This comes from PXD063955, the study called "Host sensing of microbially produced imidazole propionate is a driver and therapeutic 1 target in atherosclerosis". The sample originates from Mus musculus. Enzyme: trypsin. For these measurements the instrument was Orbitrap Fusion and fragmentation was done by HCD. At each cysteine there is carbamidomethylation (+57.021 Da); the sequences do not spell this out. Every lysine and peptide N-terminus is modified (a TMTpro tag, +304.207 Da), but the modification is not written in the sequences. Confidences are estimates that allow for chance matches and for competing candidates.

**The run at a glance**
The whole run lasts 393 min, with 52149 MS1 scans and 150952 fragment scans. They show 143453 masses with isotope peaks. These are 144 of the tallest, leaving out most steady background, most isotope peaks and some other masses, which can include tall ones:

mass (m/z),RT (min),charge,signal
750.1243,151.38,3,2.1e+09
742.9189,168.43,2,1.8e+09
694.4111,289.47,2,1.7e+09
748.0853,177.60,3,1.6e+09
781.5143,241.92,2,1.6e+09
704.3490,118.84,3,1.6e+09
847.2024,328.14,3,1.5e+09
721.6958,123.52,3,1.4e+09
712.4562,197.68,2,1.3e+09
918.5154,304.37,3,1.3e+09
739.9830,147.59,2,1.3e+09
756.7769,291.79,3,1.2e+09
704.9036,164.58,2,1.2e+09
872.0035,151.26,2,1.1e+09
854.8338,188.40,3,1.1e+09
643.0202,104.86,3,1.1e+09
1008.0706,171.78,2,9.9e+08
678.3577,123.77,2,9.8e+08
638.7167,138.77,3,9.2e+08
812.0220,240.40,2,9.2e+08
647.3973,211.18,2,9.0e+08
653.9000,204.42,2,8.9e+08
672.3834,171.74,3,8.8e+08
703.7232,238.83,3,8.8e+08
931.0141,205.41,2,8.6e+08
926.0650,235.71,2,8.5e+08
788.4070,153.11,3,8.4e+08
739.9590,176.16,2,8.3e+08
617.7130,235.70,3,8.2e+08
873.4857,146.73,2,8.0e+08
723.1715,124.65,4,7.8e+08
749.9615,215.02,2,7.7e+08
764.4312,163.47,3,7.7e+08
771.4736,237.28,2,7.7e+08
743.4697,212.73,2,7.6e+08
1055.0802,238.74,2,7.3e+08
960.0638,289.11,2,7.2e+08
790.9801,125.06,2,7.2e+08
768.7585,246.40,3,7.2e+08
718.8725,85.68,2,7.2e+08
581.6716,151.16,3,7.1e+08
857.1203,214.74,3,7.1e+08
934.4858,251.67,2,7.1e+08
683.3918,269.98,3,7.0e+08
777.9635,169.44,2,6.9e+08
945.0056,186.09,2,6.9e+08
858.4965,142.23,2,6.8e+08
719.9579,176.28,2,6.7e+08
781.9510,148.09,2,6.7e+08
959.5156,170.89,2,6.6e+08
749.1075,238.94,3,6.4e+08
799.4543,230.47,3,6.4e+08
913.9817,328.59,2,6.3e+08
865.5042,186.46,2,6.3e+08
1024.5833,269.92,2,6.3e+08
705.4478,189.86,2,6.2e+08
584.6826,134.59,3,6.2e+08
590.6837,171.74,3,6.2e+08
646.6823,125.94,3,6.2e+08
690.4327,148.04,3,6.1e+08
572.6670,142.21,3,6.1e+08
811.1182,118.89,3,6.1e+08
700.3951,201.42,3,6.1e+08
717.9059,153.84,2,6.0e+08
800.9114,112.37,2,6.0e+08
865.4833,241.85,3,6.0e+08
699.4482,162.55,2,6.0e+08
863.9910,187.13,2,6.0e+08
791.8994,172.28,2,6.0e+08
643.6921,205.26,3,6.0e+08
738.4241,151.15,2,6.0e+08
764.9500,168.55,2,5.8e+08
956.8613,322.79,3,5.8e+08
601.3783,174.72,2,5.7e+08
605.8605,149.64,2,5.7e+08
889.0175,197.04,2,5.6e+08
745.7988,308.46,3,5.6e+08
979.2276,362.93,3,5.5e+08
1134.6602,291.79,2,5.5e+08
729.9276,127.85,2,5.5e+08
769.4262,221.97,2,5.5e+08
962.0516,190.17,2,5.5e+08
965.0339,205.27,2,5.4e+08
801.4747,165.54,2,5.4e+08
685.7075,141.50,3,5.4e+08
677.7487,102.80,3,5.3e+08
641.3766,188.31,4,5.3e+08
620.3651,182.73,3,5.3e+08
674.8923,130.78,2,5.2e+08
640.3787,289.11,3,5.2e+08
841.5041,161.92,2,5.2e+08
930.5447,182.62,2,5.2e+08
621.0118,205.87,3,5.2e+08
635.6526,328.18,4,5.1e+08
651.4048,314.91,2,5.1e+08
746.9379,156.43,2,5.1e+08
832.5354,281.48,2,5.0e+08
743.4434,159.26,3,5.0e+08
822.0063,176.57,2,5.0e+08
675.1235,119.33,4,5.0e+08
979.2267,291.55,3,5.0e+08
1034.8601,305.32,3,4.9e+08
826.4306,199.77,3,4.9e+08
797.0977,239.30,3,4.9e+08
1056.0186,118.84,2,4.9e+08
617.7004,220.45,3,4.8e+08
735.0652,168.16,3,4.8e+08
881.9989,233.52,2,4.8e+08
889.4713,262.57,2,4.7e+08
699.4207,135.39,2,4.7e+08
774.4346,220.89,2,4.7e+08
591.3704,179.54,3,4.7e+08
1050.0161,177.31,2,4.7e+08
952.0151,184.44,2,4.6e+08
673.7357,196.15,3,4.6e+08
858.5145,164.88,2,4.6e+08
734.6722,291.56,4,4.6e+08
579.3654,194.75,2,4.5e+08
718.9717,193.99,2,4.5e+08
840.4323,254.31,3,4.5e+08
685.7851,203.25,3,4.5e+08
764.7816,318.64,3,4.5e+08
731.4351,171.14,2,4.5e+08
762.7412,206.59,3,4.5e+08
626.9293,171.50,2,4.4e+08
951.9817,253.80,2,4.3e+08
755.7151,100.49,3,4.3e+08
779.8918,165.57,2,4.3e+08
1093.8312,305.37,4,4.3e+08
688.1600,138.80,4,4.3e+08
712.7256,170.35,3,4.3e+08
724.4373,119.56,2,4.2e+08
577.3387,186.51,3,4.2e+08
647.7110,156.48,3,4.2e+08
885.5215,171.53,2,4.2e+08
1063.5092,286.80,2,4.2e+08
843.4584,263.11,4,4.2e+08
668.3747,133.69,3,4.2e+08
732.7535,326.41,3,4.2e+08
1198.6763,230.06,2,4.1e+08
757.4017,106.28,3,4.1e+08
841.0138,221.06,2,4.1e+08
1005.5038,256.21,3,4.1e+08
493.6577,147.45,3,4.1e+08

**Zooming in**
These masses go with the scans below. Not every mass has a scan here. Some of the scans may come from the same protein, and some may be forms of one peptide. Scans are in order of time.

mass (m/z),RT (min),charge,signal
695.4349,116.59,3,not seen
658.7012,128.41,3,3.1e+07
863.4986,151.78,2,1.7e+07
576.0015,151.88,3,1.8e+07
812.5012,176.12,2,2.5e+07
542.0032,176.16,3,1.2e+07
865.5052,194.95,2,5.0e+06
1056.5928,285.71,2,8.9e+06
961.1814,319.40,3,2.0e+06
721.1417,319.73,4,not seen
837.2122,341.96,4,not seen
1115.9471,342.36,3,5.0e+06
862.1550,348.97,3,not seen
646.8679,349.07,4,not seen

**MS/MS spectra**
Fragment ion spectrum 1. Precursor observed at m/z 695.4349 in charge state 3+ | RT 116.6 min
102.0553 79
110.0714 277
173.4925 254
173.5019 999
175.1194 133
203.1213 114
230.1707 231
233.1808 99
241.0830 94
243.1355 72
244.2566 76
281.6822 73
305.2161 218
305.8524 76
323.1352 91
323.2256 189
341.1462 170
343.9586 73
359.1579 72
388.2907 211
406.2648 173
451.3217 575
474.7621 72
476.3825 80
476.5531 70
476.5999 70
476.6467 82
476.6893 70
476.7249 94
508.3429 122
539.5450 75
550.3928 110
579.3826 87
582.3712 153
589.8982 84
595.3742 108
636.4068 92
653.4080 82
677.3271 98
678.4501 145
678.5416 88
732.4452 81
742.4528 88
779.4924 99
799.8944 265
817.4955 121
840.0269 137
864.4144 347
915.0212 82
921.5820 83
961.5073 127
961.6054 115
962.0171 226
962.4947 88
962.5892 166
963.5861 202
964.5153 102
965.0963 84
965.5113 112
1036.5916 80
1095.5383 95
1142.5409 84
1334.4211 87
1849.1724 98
Peptide call: TPIKDAATGAVK
Probability: 99%
Close rivals: none in contention
Protein: Very long-chain specific acyl-CoA dehydrogenase, mitochondrial (Acadvl, P50544)
Peak assignments:
102.0553 79 n/a
110.0714 277 n/a
173.4925 254 n/a
173.5019 999 n/a
175.1194 133 n/a
203.1213 114 n/a
230.1707 231 n/a
233.1808 99 n/a
241.0830 94 n/a
243.1355 72 n/a
244.2566 76 n/a
281.6822 73 n/a
305.2161 218 tag ion
305.8524 76 n/a
323.1352 91 n/a
323.2256 189 n/a
341.1462 170 n/a
343.9586 73 n/a
359.1579 72 internal DAAT
388.2907 211 n/a
406.2648 173 b(1)
451.3217 575 y(1)
474.7621 72 n/a
476.3825 80 n/a
476.5531 70 n/a
476.5999 70 n/a
476.6467 82 n/a
476.6893 70 n/a
476.7249 94 n/a
508.3429 122 n/a
539.5450 75 n/a
550.3928 110 y(2)
579.3826 87 n/a
582.3712 153 b(5)^2
589.8982 84 n/a
595.3742 108 n/a
636.4068 92 n/a
653.4080 82 b(7)^2
677.3271 98 n/a
678.4501 145 y(4)
678.5416 88 n/a
732.4452 81 b(9)^2
742.4528 88 n/a
779.4924 99 y(5)
799.8944 265 n/a
817.4955 121 b(11)^2
840.0269 137 y(11)^2
864.4144 347 n/a
915.0212 82 n/a
921.5820 83 y(7)
961.5073 127 n/a
961.6054 115 n/a
962.0171 226 n/a
962.4947 88 n/a
962.5892 166 n/a
963.5861 202 n/a
964.5153 102 n/a
965.0963 84 n/a
965.5113 112 n/a
1036.5916 80 y(8)
1095.5383 95 n/a
1142.5409 84 n/a
1334.4211 87 n/a
1849.1724 98 n/a

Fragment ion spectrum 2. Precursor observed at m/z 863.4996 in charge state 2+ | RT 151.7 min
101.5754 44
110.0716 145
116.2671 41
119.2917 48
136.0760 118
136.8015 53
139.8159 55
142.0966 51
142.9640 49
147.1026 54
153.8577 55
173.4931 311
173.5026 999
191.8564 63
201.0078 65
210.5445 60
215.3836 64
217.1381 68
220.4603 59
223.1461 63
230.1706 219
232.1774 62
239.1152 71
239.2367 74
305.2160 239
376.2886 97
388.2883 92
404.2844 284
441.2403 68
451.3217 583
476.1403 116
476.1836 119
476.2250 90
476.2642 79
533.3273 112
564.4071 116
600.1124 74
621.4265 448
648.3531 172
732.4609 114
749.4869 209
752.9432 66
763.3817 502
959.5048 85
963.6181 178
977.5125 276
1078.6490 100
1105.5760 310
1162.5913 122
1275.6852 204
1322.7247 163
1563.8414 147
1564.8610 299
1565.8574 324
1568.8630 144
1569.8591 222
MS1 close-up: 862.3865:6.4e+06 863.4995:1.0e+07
Peptide call: VEDDTLQGLK
Probability: 99%
Close rivals: none in contention
Protein: Very long-chain specific acyl-CoA dehydrogenase, mitochondrial (Acadvl, P50544)
Peak assignments:
101.5754 44 n/a
110.0716 145 n/a
116.2671 41 n/a
119.2917 48 n/a
136.0760 118 n/a
136.8015 53 n/a
139.8159 55 n/a
142.0966 51 n/a
142.9640 49 n/a
147.1026 54 n/a
153.8577 55 n/a
173.4931 311 n/a
173.5026 999 n/a
191.8564 63 n/a
201.0078 65 n/a
210.5445 60 n/a
215.3836 64 n/a
217.1381 68 n/a
220.4603 59 n/a
223.1461 63 n/a
230.1706 219 n/a
232.1774 62 n/a
239.1152 71 n/a
239.2367 74 n/a
305.2160 239 tag ion
376.2886 97 a(1)
388.2883 92 n/a
404.2844 284 b(1)
441.2403 68 n/a
451.3217 583 y(1)
476.1403 116 n/a
476.1836 119 n/a
476.2250 90 n/a
476.2642 79 n/a
533.3273 112 b(2)
564.4071 116 y(2)
600.1124 74 n/a
621.4265 448 y(3)
648.3531 172 b(3)
732.4609 114 y(4)-NH3
749.4869 209 y(4)
752.9432 66 n/a
763.3817 502 b(4)
959.5048 85 b(6)-H2O
963.6181 178 y(6)
977.5125 276 b(6)
1078.6490 100 y(7)
1105.5760 310 b(7)
1162.5913 122 b(8)
1275.6852 204 b(9)
1322.7247 163 y(9)
1563.8414 147 n/a
1564.8610 299 n/a
1565.8574 324 n/a
1568.8630 144 n/a
1569.8591 222 n/a

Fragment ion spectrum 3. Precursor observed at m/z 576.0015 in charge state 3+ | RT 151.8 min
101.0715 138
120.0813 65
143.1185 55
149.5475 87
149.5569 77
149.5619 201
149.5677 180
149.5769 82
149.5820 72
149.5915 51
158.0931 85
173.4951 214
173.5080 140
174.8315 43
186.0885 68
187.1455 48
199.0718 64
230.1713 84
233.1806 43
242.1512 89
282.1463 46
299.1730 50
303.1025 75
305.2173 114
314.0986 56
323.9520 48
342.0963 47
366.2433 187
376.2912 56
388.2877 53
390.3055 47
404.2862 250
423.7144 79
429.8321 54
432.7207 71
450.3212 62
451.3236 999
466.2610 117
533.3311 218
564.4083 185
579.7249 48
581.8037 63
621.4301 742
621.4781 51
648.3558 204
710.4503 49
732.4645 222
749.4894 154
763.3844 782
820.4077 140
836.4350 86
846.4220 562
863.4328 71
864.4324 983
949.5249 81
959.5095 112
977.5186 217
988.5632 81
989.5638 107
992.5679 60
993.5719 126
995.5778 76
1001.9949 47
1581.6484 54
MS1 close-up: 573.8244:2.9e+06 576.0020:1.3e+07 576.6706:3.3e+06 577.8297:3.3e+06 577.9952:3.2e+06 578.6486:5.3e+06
Same neutral mass as scan 2, at another charge and at about the same time. Shared peaks include scan 2's b(2), b(3), b(4), b(6), y(1), y(2), y(3) and y(4).
Peptide call: VEDDTLQGLK
Probability: 99%
Close rivals: none in contention
Protein: Very long-chain specific acyl-CoA dehydrogenase, mitochondrial (Acadvl, P50544)
Peak assignments:
101.0715 138 imm(Q)
120.0813 65 n/a
143.1185 55 n/a
149.5475 87 n/a
149.5569 77 n/a
149.5619 201 n/a
149.5677 180 n/a
149.5769 82 n/a
149.5820 72 n/a
149.5915 51 n/a
158.0931 85 internal QG-CO
173.4951 214 n/a
173.5080 140 n/a
174.8315 43 n/a
186.0885 68 internal QG
187.1455 48 n/a
199.0718 64 n/a
230.1713 84 n/a
233.1806 43 n/a
242.1512 89 internal LQ
282.1463 46 n/a
299.1730 50 internal LQG
303.1025 75 n/a
305.2173 114 tag ion
314.0986 56 n/a
323.9520 48 n/a
342.0963 47 n/a
366.2433 187 n/a
376.2912 56 a(1)
388.2877 53 n/a
390.3055 47 n/a
404.2862 250 b(1)
423.7144 79 n/a
429.8321 54 n/a
432.7207 71 n/a
450.3212 62 n/a
451.3236 999 y(1)
466.2610 117 n/a
533.3311 218 b(2)
564.4083 185 y(2)
579.7249 48 n/a
581.8037 63 n/a
621.4301 742 y(3)
621.4781 51 n/a
648.3558 204 b(3)
710.4503 49 n/a
732.4645 222 y(4)-NH3
749.4894 154 y(4)
763.3844 782 b(4)
820.4077 140 n/a
836.4350 86 a(5)
846.4220 562 b(5)-H2O
863.4328 71 n/a
864.4324 983 b(5)
949.5249 81 a(6)
959.5095 112 b(6)-H2O
977.5186 217 b(6)
988.5632 81 n/a
989.5638 107 n/a
992.5679 60 n/a
993.5719 126 n/a
995.5778 76 n/a
1001.9949 47 n/a
1581.6484 54 n/a

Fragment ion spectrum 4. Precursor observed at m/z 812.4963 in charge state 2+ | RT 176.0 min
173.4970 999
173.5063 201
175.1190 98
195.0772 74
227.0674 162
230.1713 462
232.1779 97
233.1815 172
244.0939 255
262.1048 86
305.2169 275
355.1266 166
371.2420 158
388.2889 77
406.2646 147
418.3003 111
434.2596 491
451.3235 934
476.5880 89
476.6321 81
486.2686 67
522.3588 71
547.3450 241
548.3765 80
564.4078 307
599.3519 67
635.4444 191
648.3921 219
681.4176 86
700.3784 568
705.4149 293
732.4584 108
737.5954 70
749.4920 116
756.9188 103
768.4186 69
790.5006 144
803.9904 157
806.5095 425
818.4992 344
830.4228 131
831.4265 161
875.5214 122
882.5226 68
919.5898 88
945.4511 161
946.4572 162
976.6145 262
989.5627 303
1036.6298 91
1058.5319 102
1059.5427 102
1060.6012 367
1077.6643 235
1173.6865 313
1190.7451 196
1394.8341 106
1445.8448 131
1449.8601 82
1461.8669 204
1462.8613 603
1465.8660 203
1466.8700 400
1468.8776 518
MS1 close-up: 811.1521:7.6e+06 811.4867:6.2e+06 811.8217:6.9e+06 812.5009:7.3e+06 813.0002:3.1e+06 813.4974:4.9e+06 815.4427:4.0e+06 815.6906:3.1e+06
Peptide call: ELTGLGNALK
Probability: 90%
Close rivals: none in contention
Protein: Very long-chain specific acyl-CoA dehydrogenase, mitochondrial (Acadvl, P50544)
Peak assignments:
173.4970 999 n/a
173.5063 201 n/a
175.1190 98 n/a
195.0772 74 n/a
227.0674 162 n/a
230.1713 462 n/a
232.1779 97 n/a
233.1815 172 n/a
244.0939 255 n/a
262.1048 86 n/a
305.2169 275 tag ion
355.1266 166 n/a
371.2420 158 n/a
388.2889 77 n/a
406.2646 147 a(1)
418.3003 111 n/a
434.2596 491 b(1)
451.3235 934 y(1)
476.5880 89 n/a
476.6321 81 n/a
486.2686 67 n/a
522.3588 71 n/a
547.3450 241 b(2)
548.3765 80 n/a
564.4078 307 y(2)
599.3519 67 n/a
635.4444 191 y(3)
648.3921 219 b(3)
681.4176 86 n/a
700.3784 568 n/a
705.4149 293 b(4)
732.4584 108 y(4)-NH3
737.5954 70 n/a
749.4920 116 y(4)
756.9188 103 n/a
768.4186 69 n/a
790.5006 144 a(5)
803.9904 157 parent-NH3^2
806.5095 425 y(5)
818.4992 344 b(5)
830.4228 131 n/a
831.4265 161 n/a
875.5214 122 b(6)
882.5226 68 n/a
919.5898 88 y(6)
945.4511 161 n/a
946.4572 162 n/a
976.6145 262 y(7)
989.5627 303 b(7)
1036.6298 91 n/a
1058.5319 102 n/a
1059.5427 102 n/a
1060.6012 367 b(8)
1077.6643 235 y(8)
1173.6865 313 b(9)
1190.7451 196 y(9)
1394.8341 106 n/a
1445.8448 131 n/a
1449.8601 82 n/a
1461.8669 204 n/a
1462.8613 603 n/a
1465.8660 203 n/a
1466.8700 400 n/a
1468.8776 518 n/a

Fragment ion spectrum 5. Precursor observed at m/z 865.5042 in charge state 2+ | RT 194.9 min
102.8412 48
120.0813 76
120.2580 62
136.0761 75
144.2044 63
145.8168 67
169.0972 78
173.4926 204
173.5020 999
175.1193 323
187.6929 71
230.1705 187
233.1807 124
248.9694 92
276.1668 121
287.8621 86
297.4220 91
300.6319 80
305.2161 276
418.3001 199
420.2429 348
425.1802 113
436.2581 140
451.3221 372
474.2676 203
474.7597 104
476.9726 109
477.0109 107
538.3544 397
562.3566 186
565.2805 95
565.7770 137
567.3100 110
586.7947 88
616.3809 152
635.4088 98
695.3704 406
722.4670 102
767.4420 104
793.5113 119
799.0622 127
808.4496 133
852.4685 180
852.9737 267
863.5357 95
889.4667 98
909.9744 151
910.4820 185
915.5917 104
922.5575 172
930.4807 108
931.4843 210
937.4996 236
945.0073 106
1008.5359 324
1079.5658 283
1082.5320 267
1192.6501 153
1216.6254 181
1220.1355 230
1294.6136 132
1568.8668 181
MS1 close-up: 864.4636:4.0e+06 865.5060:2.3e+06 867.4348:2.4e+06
Peptide call: DFQIEAAISK
Probability: 99%
Close rivals: none in contention
Protein: Very long-chain specific acyl-CoA dehydrogenase, mitochondrial (Acadvl, P50544)
Peak assignments:
102.8412 48 n/a
120.0813 76 imm(F)
120.2580 62 n/a
136.0761 75 n/a
144.2044 63 n/a
145.8168 67 n/a
169.0972 78 n/a
173.4926 204 n/a
173.5020 999 n/a
175.1193 323 n/a
187.6929 71 n/a
230.1705 187 n/a
233.1807 124 n/a
248.9694 92 n/a
276.1668 121 n/a
287.8621 86 n/a
297.4220 91 n/a
300.6319 80 n/a
305.2161 276 tag ion
418.3001 199 n/a
420.2429 348 b(1)
425.1802 113 n/a
436.2581 140 n/a
451.3221 372 y(1)
474.2676 203 n/a
474.7597 104 n/a
476.9726 109 n/a
477.0109 107 n/a
538.3544 397 y(2)
562.3566 186 n/a
565.2805 95 n/a
565.7770 137 n/a
567.3100 110 b(2)
586.7947 88 n/a
616.3809 152 n/a
635.4088 98 n/a
695.3704 406 b(3)
722.4670 102 y(4)
767.4420 104 n/a
793.5113 119 y(5)
799.0622 127 n/a
808.4496 133 b(4)
852.4685 180 n/a
852.9737 267 n/a
863.5357 95 n/a
889.4667 98 n/a
909.9744 151 n/a
910.4820 185 n/a
915.5917 104 n/a
922.5575 172 y(6)
930.4807 108 n/a
931.4843 210 n/a
937.4996 236 b(5)
945.0073 106 n/a
1008.5359 324 b(6)
1079.5658 283 b(7)
1082.5320 267 n/a
1192.6501 153 b(8)
1216.6254 181 n/a
1220.1355 230 n/a
1294.6136 132 n/a
1568.8668 181 n/a

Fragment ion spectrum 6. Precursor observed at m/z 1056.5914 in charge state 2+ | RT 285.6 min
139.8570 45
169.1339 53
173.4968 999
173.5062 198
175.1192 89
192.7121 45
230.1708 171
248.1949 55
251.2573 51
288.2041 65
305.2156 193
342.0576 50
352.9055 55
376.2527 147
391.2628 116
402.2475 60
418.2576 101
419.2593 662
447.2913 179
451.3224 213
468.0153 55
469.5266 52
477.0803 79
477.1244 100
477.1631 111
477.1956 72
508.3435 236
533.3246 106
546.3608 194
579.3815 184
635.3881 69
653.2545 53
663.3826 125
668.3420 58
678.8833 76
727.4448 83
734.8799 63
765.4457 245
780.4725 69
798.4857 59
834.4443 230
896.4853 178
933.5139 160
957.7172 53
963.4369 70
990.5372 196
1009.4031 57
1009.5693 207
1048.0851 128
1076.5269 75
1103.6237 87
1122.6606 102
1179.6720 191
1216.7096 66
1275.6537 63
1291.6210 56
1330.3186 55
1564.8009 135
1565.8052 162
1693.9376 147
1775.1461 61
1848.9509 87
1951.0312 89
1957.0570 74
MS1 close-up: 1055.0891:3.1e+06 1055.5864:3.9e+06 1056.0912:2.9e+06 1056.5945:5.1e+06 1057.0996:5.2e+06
Peptide call: NPFGNVGLLMGEAGK
Probability: 99%
Close rivals: none in contention
Protein: Very long-chain specific acyl-CoA dehydrogenase, mitochondrial (Acadvl, P50544)
Peak assignments:
139.8570 45 n/a
169.1339 53 n/a
173.4968 999 n/a
173.5062 198 n/a
175.1192 89 n/a
192.7121 45 n/a
230.1708 171 n/a
248.1949 55 n/a
251.2573 51 n/a
288.2041 65 n/a
305.2156 193 tag ion
342.0576 50 n/a
352.9055 55 n/a
376.2527 147 n/a
391.2628 116 a(1)
402.2475 60 n/a
418.2576 101 n/a
419.2593 662 b(1)
447.2913 179 n/a
451.3224 213 y(1)
468.0153 55 n/a
469.5266 52 n/a
477.0803 79 n/a
477.1244 100 n/a
477.1631 111 n/a
477.1956 72 n/a
508.3435 236 y(2)
533.3246 106 n/a
546.3608 194 n/a
579.3815 184 y(3)
635.3881 69 a(3)
653.2545 53 n/a
663.3826 125 b(3)
668.3420 58 n/a
678.8833 76 n/a
727.4448 83 n/a
734.8799 63 n/a
765.4457 245 y(5)
780.4725 69 n/a
798.4857 59 n/a
834.4443 230 b(5)
896.4853 178 y(6)
933.5139 160 b(6)
957.7172 53 n/a
963.4369 70 n/a
990.5372 196 b(7)
1009.4031 57 n/a
1009.5693 207 y(7)
1048.0851 128 parent-NH3^2
1076.5269 75 n/a
1103.6237 87 b(8)
1122.6606 102 y(8)
1179.6720 191 y(9)
1216.7096 66 b(9)
1275.6537 63 n/a
1291.6210 56 n/a
1330.3186 55 n/a
1564.8009 135 n/a
1565.8052 162 n/a
1693.9376 147 y(14)
1775.1461 61 n/a
1848.9509 87 n/a
1951.0312 89 n/a
1957.0570 74 n/a

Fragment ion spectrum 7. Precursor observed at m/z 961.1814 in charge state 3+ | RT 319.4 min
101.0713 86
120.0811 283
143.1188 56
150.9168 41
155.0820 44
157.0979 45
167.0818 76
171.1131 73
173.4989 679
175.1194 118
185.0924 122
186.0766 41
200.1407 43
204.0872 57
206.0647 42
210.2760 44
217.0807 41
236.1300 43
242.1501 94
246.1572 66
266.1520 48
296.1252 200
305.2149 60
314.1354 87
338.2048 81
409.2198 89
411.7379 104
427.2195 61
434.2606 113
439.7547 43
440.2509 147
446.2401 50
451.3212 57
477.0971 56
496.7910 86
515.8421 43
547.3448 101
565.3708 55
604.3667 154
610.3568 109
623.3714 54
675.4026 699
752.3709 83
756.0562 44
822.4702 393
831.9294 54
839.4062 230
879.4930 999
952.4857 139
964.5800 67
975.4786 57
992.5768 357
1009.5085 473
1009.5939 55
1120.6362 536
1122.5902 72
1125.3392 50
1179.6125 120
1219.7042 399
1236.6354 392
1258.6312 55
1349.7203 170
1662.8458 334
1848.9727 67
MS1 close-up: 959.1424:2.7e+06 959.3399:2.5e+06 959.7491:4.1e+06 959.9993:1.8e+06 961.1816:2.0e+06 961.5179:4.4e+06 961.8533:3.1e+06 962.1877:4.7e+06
Peptide call: ELGAFGLQVPSELGGLGLSNTQYAR
Probability: 99%
Close rivals: none in contention
Protein: Very long-chain specific acyl-CoA dehydrogenase, mitochondrial (Acadvl, P50544)
Peak assignments:
101.0713 86 imm(Q)
120.0811 283 imm(F)
143.1188 56 internal LG-CO
150.9168 41 n/a
155.0820 44 n/a
157.0979 45 internal PS-CO
167.0818 76 internal PS-H2O
171.1131 73 internal LG
173.4989 679 n/a
175.1194 118 y(1)
185.0924 122 internal PS
186.0766 41 n/a
200.1407 43 n/a
204.0872 57 n/a
206.0647 42 n/a
210.2760 44 n/a
217.0807 41 internal SE
236.1300 43 n/a
242.1501 94 internal LQ
246.1572 66 y(2)
266.1520 48 n/a
296.1252 200 internal PSE-H2O
305.2149 60 tag ion
314.1354 87 internal PSE
338.2048 81 n/a
409.2198 89 y(3)
411.7379 104 n/a
427.2195 61 internal PSEL
434.2606 113 b(1)
439.7547 43 n/a
440.2509 147 n/a
446.2401 50 internal FGLQ
451.3212 57 n/a
477.0971 56 n/a
496.7910 86 n/a
515.8421 43 n/a
547.3448 101 b(2)
565.3708 55 n/a
604.3667 154 b(3)
610.3568 109 n/a
623.3714 54 n/a
675.4026 699 b(4)
752.3709 83 y(6)
756.0562 44 n/a
822.4702 393 b(5)
831.9294 54 y(16)^2
839.4062 230 y(7)
879.4930 999 b(6)
952.4857 139 y(8)
964.5800 67 a(7)
975.4786 57 n/a
992.5768 357 b(7)
1009.5085 473 y(9)
1009.5939 55 n/a
1120.6362 536 b(8)
1122.5902 72 y(10)
1125.3392 50 n/a
1179.6125 120 y(11)
1219.7042 399 b(9)
1236.6354 392 y(12)
1258.6312 55 n/a
1349.7203 170 y(13)
1662.8458 334 y(16)
1848.9727 67 n/a

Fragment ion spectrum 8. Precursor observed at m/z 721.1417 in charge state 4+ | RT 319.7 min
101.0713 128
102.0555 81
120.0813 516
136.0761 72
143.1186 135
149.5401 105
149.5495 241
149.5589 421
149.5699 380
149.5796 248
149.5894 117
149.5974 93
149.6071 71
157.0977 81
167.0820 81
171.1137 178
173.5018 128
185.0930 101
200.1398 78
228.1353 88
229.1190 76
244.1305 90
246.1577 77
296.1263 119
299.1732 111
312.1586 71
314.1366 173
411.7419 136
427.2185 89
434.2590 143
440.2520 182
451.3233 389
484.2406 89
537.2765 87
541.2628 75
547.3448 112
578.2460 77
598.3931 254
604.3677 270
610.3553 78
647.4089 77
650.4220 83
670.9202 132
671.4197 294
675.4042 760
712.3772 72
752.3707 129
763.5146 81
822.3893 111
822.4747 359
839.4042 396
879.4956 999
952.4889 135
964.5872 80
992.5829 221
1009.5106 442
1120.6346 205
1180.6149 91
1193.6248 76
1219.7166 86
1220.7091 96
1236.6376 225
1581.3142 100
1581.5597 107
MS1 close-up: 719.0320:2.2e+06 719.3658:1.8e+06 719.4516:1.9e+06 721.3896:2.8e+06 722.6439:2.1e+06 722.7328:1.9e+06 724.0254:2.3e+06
The same neutral mass as scan 7, at another charge and at about the same time. The peaks in common include scan 7's b(8), b(9), y(2), y(6), y(7), y(8), y(9) and y(12).
Peptide call: ELGAFGLQVPSELGGLGLSNTQYAR
Probability: 99%
Close rivals: none in contention
Protein: Very long-chain specific acyl-CoA dehydrogenase, mitochondrial (Acadvl, P50544)
Peak assignments:
101.0713 128 imm(Q)
102.0555 81 imm(E)
120.0813 516 imm(F)
136.0761 72 imm(Y)
143.1186 135 internal LG-CO
149.5401 105 n/a
149.5495 241 n/a
149.5589 421 n/a
149.5699 380 n/a
149.5796 248 n/a
149.5894 117 n/a
149.5974 93 n/a
149.6071 71 n/a
157.0977 81 internal PS-CO
167.0820 81 internal PS-H2O
171.1137 178 internal LG
173.5018 128 n/a
185.0930 101 internal PS
200.1398 78 internal QV-CO
228.1353 88 internal QV
229.1190 76 n/a
244.1305 90 n/a
246.1577 77 y(2)
296.1263 119 internal PSE-H2O
299.1732 111 internal GLQ
312.1586 71 n/a
314.1366 173 internal PSE
411.7419 136 n/a
427.2185 89 internal PSEL
434.2590 143 b(1)
440.2520 182 n/a
451.3233 389 n/a
484.2406 89 internal PSELG
537.2765 87 y(4)
541.2628 75 internal PSELGG
547.3448 112 b(2)
578.2460 77 n/a
598.3931 254 n/a
604.3677 270 b(3)
610.3553 78 n/a
647.4089 77 a(4)
650.4220 83 n/a
670.9202 132 n/a
671.4197 294 n/a
675.4042 760 b(4)
712.3772 72 n/a
752.3707 129 y(6)
763.5146 81 n/a
822.3893 111 n/a
822.4747 359 b(5)
839.4042 396 y(7)
879.4956 999 b(6)
952.4889 135 y(8)
964.5872 80 a(7)
992.5829 221 b(7)
1009.5106 442 y(9)
1120.6346 205 b(8)
1180.6149 91 n/a
1193.6248 76 n/a
1219.7166 86 b(9)
1220.7091 96 n/a
1236.6376 225 y(12)
1581.3142 100 n/a
1581.5597 107 n/a

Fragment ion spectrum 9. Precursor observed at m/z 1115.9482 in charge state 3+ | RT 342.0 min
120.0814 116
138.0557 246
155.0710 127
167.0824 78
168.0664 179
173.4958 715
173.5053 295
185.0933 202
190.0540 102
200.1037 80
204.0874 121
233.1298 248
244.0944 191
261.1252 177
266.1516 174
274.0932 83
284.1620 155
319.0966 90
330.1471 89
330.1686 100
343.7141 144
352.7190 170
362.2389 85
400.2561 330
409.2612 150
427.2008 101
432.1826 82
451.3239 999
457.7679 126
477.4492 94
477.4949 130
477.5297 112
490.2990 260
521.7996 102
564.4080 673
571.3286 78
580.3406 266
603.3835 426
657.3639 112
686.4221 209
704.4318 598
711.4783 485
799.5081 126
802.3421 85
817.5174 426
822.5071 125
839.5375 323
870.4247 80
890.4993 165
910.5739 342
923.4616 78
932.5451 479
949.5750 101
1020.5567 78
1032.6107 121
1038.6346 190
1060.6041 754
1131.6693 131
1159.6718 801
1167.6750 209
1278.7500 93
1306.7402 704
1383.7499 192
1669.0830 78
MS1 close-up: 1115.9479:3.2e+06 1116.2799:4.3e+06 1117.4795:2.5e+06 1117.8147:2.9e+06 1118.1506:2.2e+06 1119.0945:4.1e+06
Peptide call: GQLTIDQVFPYPSVLSEEQAQFLK
Probability: 99%
Close rivals: none in contention
Protein: Very long-chain specific acyl-CoA dehydrogenase, mitochondrial (Acadvl, P50544)
Peak assignments:
120.0814 116 imm(F)
138.0557 246 n/a
155.0710 127 n/a
167.0824 78 internal PS-H2O
168.0664 179 n/a
173.4958 715 n/a
173.5053 295 n/a
185.0933 202 internal PS
190.0540 102 n/a
200.1037 80 internal QA
204.0874 121 n/a
233.1298 248 internal PY-CO
244.0944 191 internal DQ
261.1252 177 internal PY
266.1516 174 internal PSV-H2O
274.0932 83 n/a
284.1620 155 internal PSV
319.0966 90 n/a
330.1471 89 n/a
330.1686 100 internal TID
343.7141 144 n/a
352.7190 170 n/a
362.2389 85 b(1)
400.2561 330 n/a
409.2612 150 n/a
427.2008 101 n/a
432.1826 82 n/a
451.3239 999 y(1)
457.7679 126 n/a
477.4492 94 n/a
477.4949 130 n/a
477.5297 112 n/a
490.2990 260 b(2)
521.7996 102 n/a
564.4080 673 y(2)
571.3286 78 n/a
580.3406 266 n/a
603.3835 426 b(3)
657.3639 112 internal PYPSVL
686.4221 209 b(4)-H2O
704.4318 598 b(4)
711.4783 485 y(3)
799.5081 126 b(5)-H2O
802.3421 85 n/a
817.5174 426 b(5)
822.5071 125 y(4)-NH3
839.5375 323 y(4)
870.4247 80 n/a
890.4993 165 y(13)^2
910.5739 342 y(5)
923.4616 78 n/a
932.5451 479 b(6)
949.5750 101 n/a
1020.5567 78 y(15)^2
1032.6107 121 a(7)
1038.6346 190 y(6)
1060.6041 754 b(7)
1131.6693 131 n/a
1159.6718 801 b(8)
1167.6750 209 y(7)
1278.7500 93 a(9)
1306.7402 704 b(9)
1383.7499 192 y(9)
1669.0830 78 n/a

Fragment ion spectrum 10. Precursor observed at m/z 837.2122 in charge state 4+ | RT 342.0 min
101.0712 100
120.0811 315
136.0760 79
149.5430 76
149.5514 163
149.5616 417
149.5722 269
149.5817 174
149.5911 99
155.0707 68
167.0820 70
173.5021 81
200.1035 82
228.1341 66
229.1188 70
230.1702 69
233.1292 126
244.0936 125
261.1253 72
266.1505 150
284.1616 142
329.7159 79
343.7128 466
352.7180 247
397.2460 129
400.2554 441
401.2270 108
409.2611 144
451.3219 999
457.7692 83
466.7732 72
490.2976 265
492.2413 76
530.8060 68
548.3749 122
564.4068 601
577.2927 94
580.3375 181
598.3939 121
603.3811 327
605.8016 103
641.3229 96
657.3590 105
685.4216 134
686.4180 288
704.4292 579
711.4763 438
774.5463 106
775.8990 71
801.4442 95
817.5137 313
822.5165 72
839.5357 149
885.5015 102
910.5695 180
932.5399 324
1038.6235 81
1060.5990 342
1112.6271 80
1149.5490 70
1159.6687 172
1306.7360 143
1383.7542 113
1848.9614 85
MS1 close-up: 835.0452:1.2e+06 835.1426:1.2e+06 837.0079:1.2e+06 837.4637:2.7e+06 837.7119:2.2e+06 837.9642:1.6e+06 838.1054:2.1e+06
The same neutral mass as scan 9, in a different charge state and at about the same time. The peaks in common include scan 9's b(9), y(1), y(2), y(3), y(4), y(5), y(6) and y(9).
Peptide call: GQLTIDQVFPYPSVLSEEQAQFLK
Probability: 99%
Close rivals: none in contention
Protein: Very long-chain specific acyl-CoA dehydrogenase, mitochondrial (Acadvl, P50544)
Peak assignments:
101.0712 100 imm(Q)
120.0811 315 imm(F)
136.0760 79 imm(Y)
149.5430 76 n/a
149.5514 163 n/a
149.5616 417 n/a
149.5722 269 n/a
149.5817 174 n/a
149.5911 99 n/a
155.0707 68 n/a
167.0820 70 n/a
173.5021 81 n/a
200.1035 82 internal QA
228.1341 66 internal QV
229.1188 70 internal ID
230.1702 69 n/a
233.1292 126 internal PY-CO
244.0936 125 internal DQ
261.1253 72 internal PY
266.1505 150 internal PSV-H2O
284.1616 142 internal PSV
329.7159 79 n/a
343.7128 466 n/a
352.7180 247 n/a
397.2460 129 internal PSVL
400.2554 441 n/a
401.2270 108 n/a
409.2611 144 n/a
451.3219 999 y(1)
457.7692 83 n/a
466.7732 72 n/a
490.2976 265 b(2)
492.2413 76 n/a
530.8060 68 n/a
548.3749 122 n/a
564.4068 601 y(2)
577.2927 94 n/a
580.3375 181 n/a
598.3939 121 n/a
603.3811 327 b(3)
605.8016 103 n/a
641.3229 96 n/a
657.3590 105 internal PYPSVL
685.4216 134 n/a
686.4180 288 b(4)-H2O
704.4292 579 b(4)
711.4763 438 y(3)
774.5463 106 n/a
775.8990 71 n/a
801.4442 95 n/a
817.5137 313 b(5)
822.5165 72 n/a
839.5357 149 y(4)
885.5015 102 n/a
910.5695 180 y(5)
932.5399 324 b(6)
1038.6235 81 y(6)
1060.5990 342 b(7)
1112.6271 80 n/a
1149.5490 70 n/a
1159.6687 172 b(8)
1306.7360 143 b(9)
1383.7542 113 y(9)
1848.9614 85 n/a

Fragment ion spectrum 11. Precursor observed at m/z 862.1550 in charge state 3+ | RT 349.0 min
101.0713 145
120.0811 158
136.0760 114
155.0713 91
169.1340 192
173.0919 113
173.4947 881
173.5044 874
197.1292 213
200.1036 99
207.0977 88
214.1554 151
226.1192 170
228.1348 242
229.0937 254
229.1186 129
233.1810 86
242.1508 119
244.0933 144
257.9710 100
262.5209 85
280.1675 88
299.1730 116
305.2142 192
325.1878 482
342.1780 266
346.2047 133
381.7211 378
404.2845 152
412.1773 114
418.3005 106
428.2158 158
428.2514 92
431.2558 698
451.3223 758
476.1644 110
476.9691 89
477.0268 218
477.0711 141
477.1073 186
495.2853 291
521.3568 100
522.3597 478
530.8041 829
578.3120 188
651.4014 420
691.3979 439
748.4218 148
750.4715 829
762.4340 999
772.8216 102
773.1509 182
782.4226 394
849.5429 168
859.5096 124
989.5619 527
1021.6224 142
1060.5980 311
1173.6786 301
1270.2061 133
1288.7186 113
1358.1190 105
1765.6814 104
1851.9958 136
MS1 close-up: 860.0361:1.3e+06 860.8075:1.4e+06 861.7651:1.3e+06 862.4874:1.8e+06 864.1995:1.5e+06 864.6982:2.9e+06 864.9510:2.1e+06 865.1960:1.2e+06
Peptide call: SGELAVQALDQFATVVEAK
Probability: 99%
Close rivals: none in contention
Protein: Very long-chain specific acyl-CoA dehydrogenase, mitochondrial (Acadvl, P50544)
Peak assignments:
101.0713 145 imm(Q)
120.0811 158 imm(F)
136.0760 114 n/a
155.0713 91 n/a
169.1340 192 n/a
173.0919 113 n/a
173.4947 881 n/a
173.5044 874 n/a
197.1292 213 n/a
200.1036 99 n/a
207.0977 88 n/a
214.1554 151 n/a
226.1192 170 n/a
228.1348 242 n/a
229.0937 254 n/a
229.1186 129 n/a
233.1810 86 n/a
242.1508 119 n/a
244.0933 144 n/a
257.9710 100 n/a
262.5209 85 n/a
280.1675 88 n/a
299.1730 116 internal AVQ
305.2142 192 tag ion
325.1878 482 n/a
342.1780 266 n/a
346.2047 133 n/a
381.7211 378 n/a
404.2845 152 n/a
412.1773 114 n/a
418.3005 106 n/a
428.2158 158 internal QALD
428.2514 92 n/a
431.2558 698 b(2)-H2O
451.3223 758 y(1)
476.1644 110 n/a
476.9691 89 n/a
477.0268 218 n/a
477.0711 141 n/a
477.1073 186 n/a
495.2853 291 n/a
521.3568 100 n/a
522.3597 478 y(2)
530.8041 829 n/a
578.3120 188 b(3)
651.4014 420 y(3)
691.3979 439 b(4)
748.4218 148 n/a
750.4715 829 y(4)
762.4340 999 b(5)
772.8216 102 n/a
773.1509 182 n/a
782.4226 394 n/a
849.5429 168 y(5)
859.5096 124 n/a
989.5619 527 b(7)
1021.6224 142 y(7)
1060.5980 311 b(8)
1173.6786 301 b(9)
1270.2061 133 n/a
1288.7186 113 b(10)
1358.1190 105 n/a
1765.6814 104 n/a
1851.9958 136 n/a

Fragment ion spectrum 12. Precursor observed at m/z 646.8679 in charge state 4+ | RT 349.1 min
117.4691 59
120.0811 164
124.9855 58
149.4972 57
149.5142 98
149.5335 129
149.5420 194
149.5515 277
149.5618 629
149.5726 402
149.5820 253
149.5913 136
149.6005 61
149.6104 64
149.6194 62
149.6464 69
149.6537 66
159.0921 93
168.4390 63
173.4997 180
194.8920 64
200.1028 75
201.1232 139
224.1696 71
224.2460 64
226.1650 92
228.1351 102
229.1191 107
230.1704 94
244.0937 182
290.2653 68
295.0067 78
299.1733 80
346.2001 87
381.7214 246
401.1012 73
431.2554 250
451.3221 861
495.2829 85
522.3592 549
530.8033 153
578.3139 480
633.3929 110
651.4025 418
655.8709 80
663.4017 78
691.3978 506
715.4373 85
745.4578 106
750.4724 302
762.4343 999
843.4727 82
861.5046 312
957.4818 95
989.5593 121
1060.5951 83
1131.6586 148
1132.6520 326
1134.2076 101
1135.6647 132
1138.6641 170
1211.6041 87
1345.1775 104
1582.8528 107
The same neutral mass as scan 11, at another charge and at about the same time. The peaks in common include scan 11's b(4), b(5), b(7), b(8), y(1), y(2), y(3) and y(4).
Peptide call: SGELAVQALDQFATVVEAK
Probability: 99%
Close rivals: none in contention
Protein: Very long-chain specific acyl-CoA dehydrogenase, mitochondrial (Acadvl, P50544)
Peak assignments:
117.4691 59 n/a
120.0811 164 imm(F)
124.9855 58 n/a
149.4972 57 n/a
149.5142 98 n/a
149.5335 129 n/a
149.5420 194 n/a
149.5515 277 n/a
149.5618 629 n/a
149.5726 402 n/a
149.5820 253 n/a
149.5913 136 n/a
149.6005 61 n/a
149.6104 64 n/a
149.6194 62 n/a
149.6464 69 n/a
149.6537 66 n/a
159.0921 93 n/a
168.4390 63 n/a
173.4997 180 n/a
194.8920 64 n/a
200.1028 75 internal QA
201.1232 139 internal TV
224.1696 71 n/a
224.2460 64 n/a
226.1650 92 y(1)^2
228.1351 102 internal VQ
229.1191 107 internal LD
230.1704 94 n/a
244.0937 182 internal DQ
290.2653 68 n/a
295.0067 78 n/a
299.1733 80 internal AVQ
346.2001 87 n/a
381.7214 246 n/a
401.1012 73 n/a
431.2554 250 b(2)-H2O
451.3221 861 y(1)
495.2829 85 n/a
522.3592 549 y(2)
530.8033 153 n/a
578.3139 480 b(3)
633.3929 110 y(3)-H2O
651.4025 418 y(3)
655.8709 80 n/a
663.4017 78 a(4)
691.3978 506 b(4)
715.4373 85 n/a
745.4578 106 n/a
750.4724 302 y(4)
762.4343 999 b(5)
843.4727 82 n/a
861.5046 312 b(6)
957.4818 95 n/a
989.5593 121 b(7)
1060.5951 83 b(8)
1131.6586 148 n/a
1132.6520 326 n/a
1134.2076 101 n/a
1135.6647 132 n/a
1138.6641 170 n/a
1211.6041 87 n/a
1345.1775 104 n/a
1582.8528 107 n/a

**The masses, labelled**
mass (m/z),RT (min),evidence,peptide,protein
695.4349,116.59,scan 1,TPIKDAATGAVK,Acadvl
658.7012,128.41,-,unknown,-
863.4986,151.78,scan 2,VEDDTLQGLK,Acadvl
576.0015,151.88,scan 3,VEDDTLQGLK,Acadvl
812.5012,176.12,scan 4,ELTGLGNALK,Acadvl
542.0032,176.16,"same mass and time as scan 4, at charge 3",ELTGLGNALK,Acadvl
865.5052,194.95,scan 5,DFQIEAAISK,Acadvl
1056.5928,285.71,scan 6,NPFGNVGLLMGEAGK,Acadvl
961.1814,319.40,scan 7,ELGAFGLQVPSELGGLGLSNTQYAR,Acadvl
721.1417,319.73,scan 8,ELGAFGLQVPSELGGLGLSNTQYAR,Acadvl
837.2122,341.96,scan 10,GQLTIDQVFPYPSVLSEEQAQFLK,Acadvl
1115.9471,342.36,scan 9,GQLTIDQVFPYPSVLSEEQAQFLK,Acadvl
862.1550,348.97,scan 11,SGELAVQALDQFATVVEAK,Acadvl
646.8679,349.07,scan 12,SGELAVQALDQFATVVEAK,Acadvl

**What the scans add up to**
- Scans 1, 2, 3, 4, 5, 6, 7, 8, 9, 10, 11 and 12: 8 peptides of Very long-chain specific acyl-CoA dehydrogenase, mitochondrial (Acadvl, P50544). These scans cover residues 81-104, 129-163, 266-277, 411-420, 484-508 and 533-551 of its 656 residues.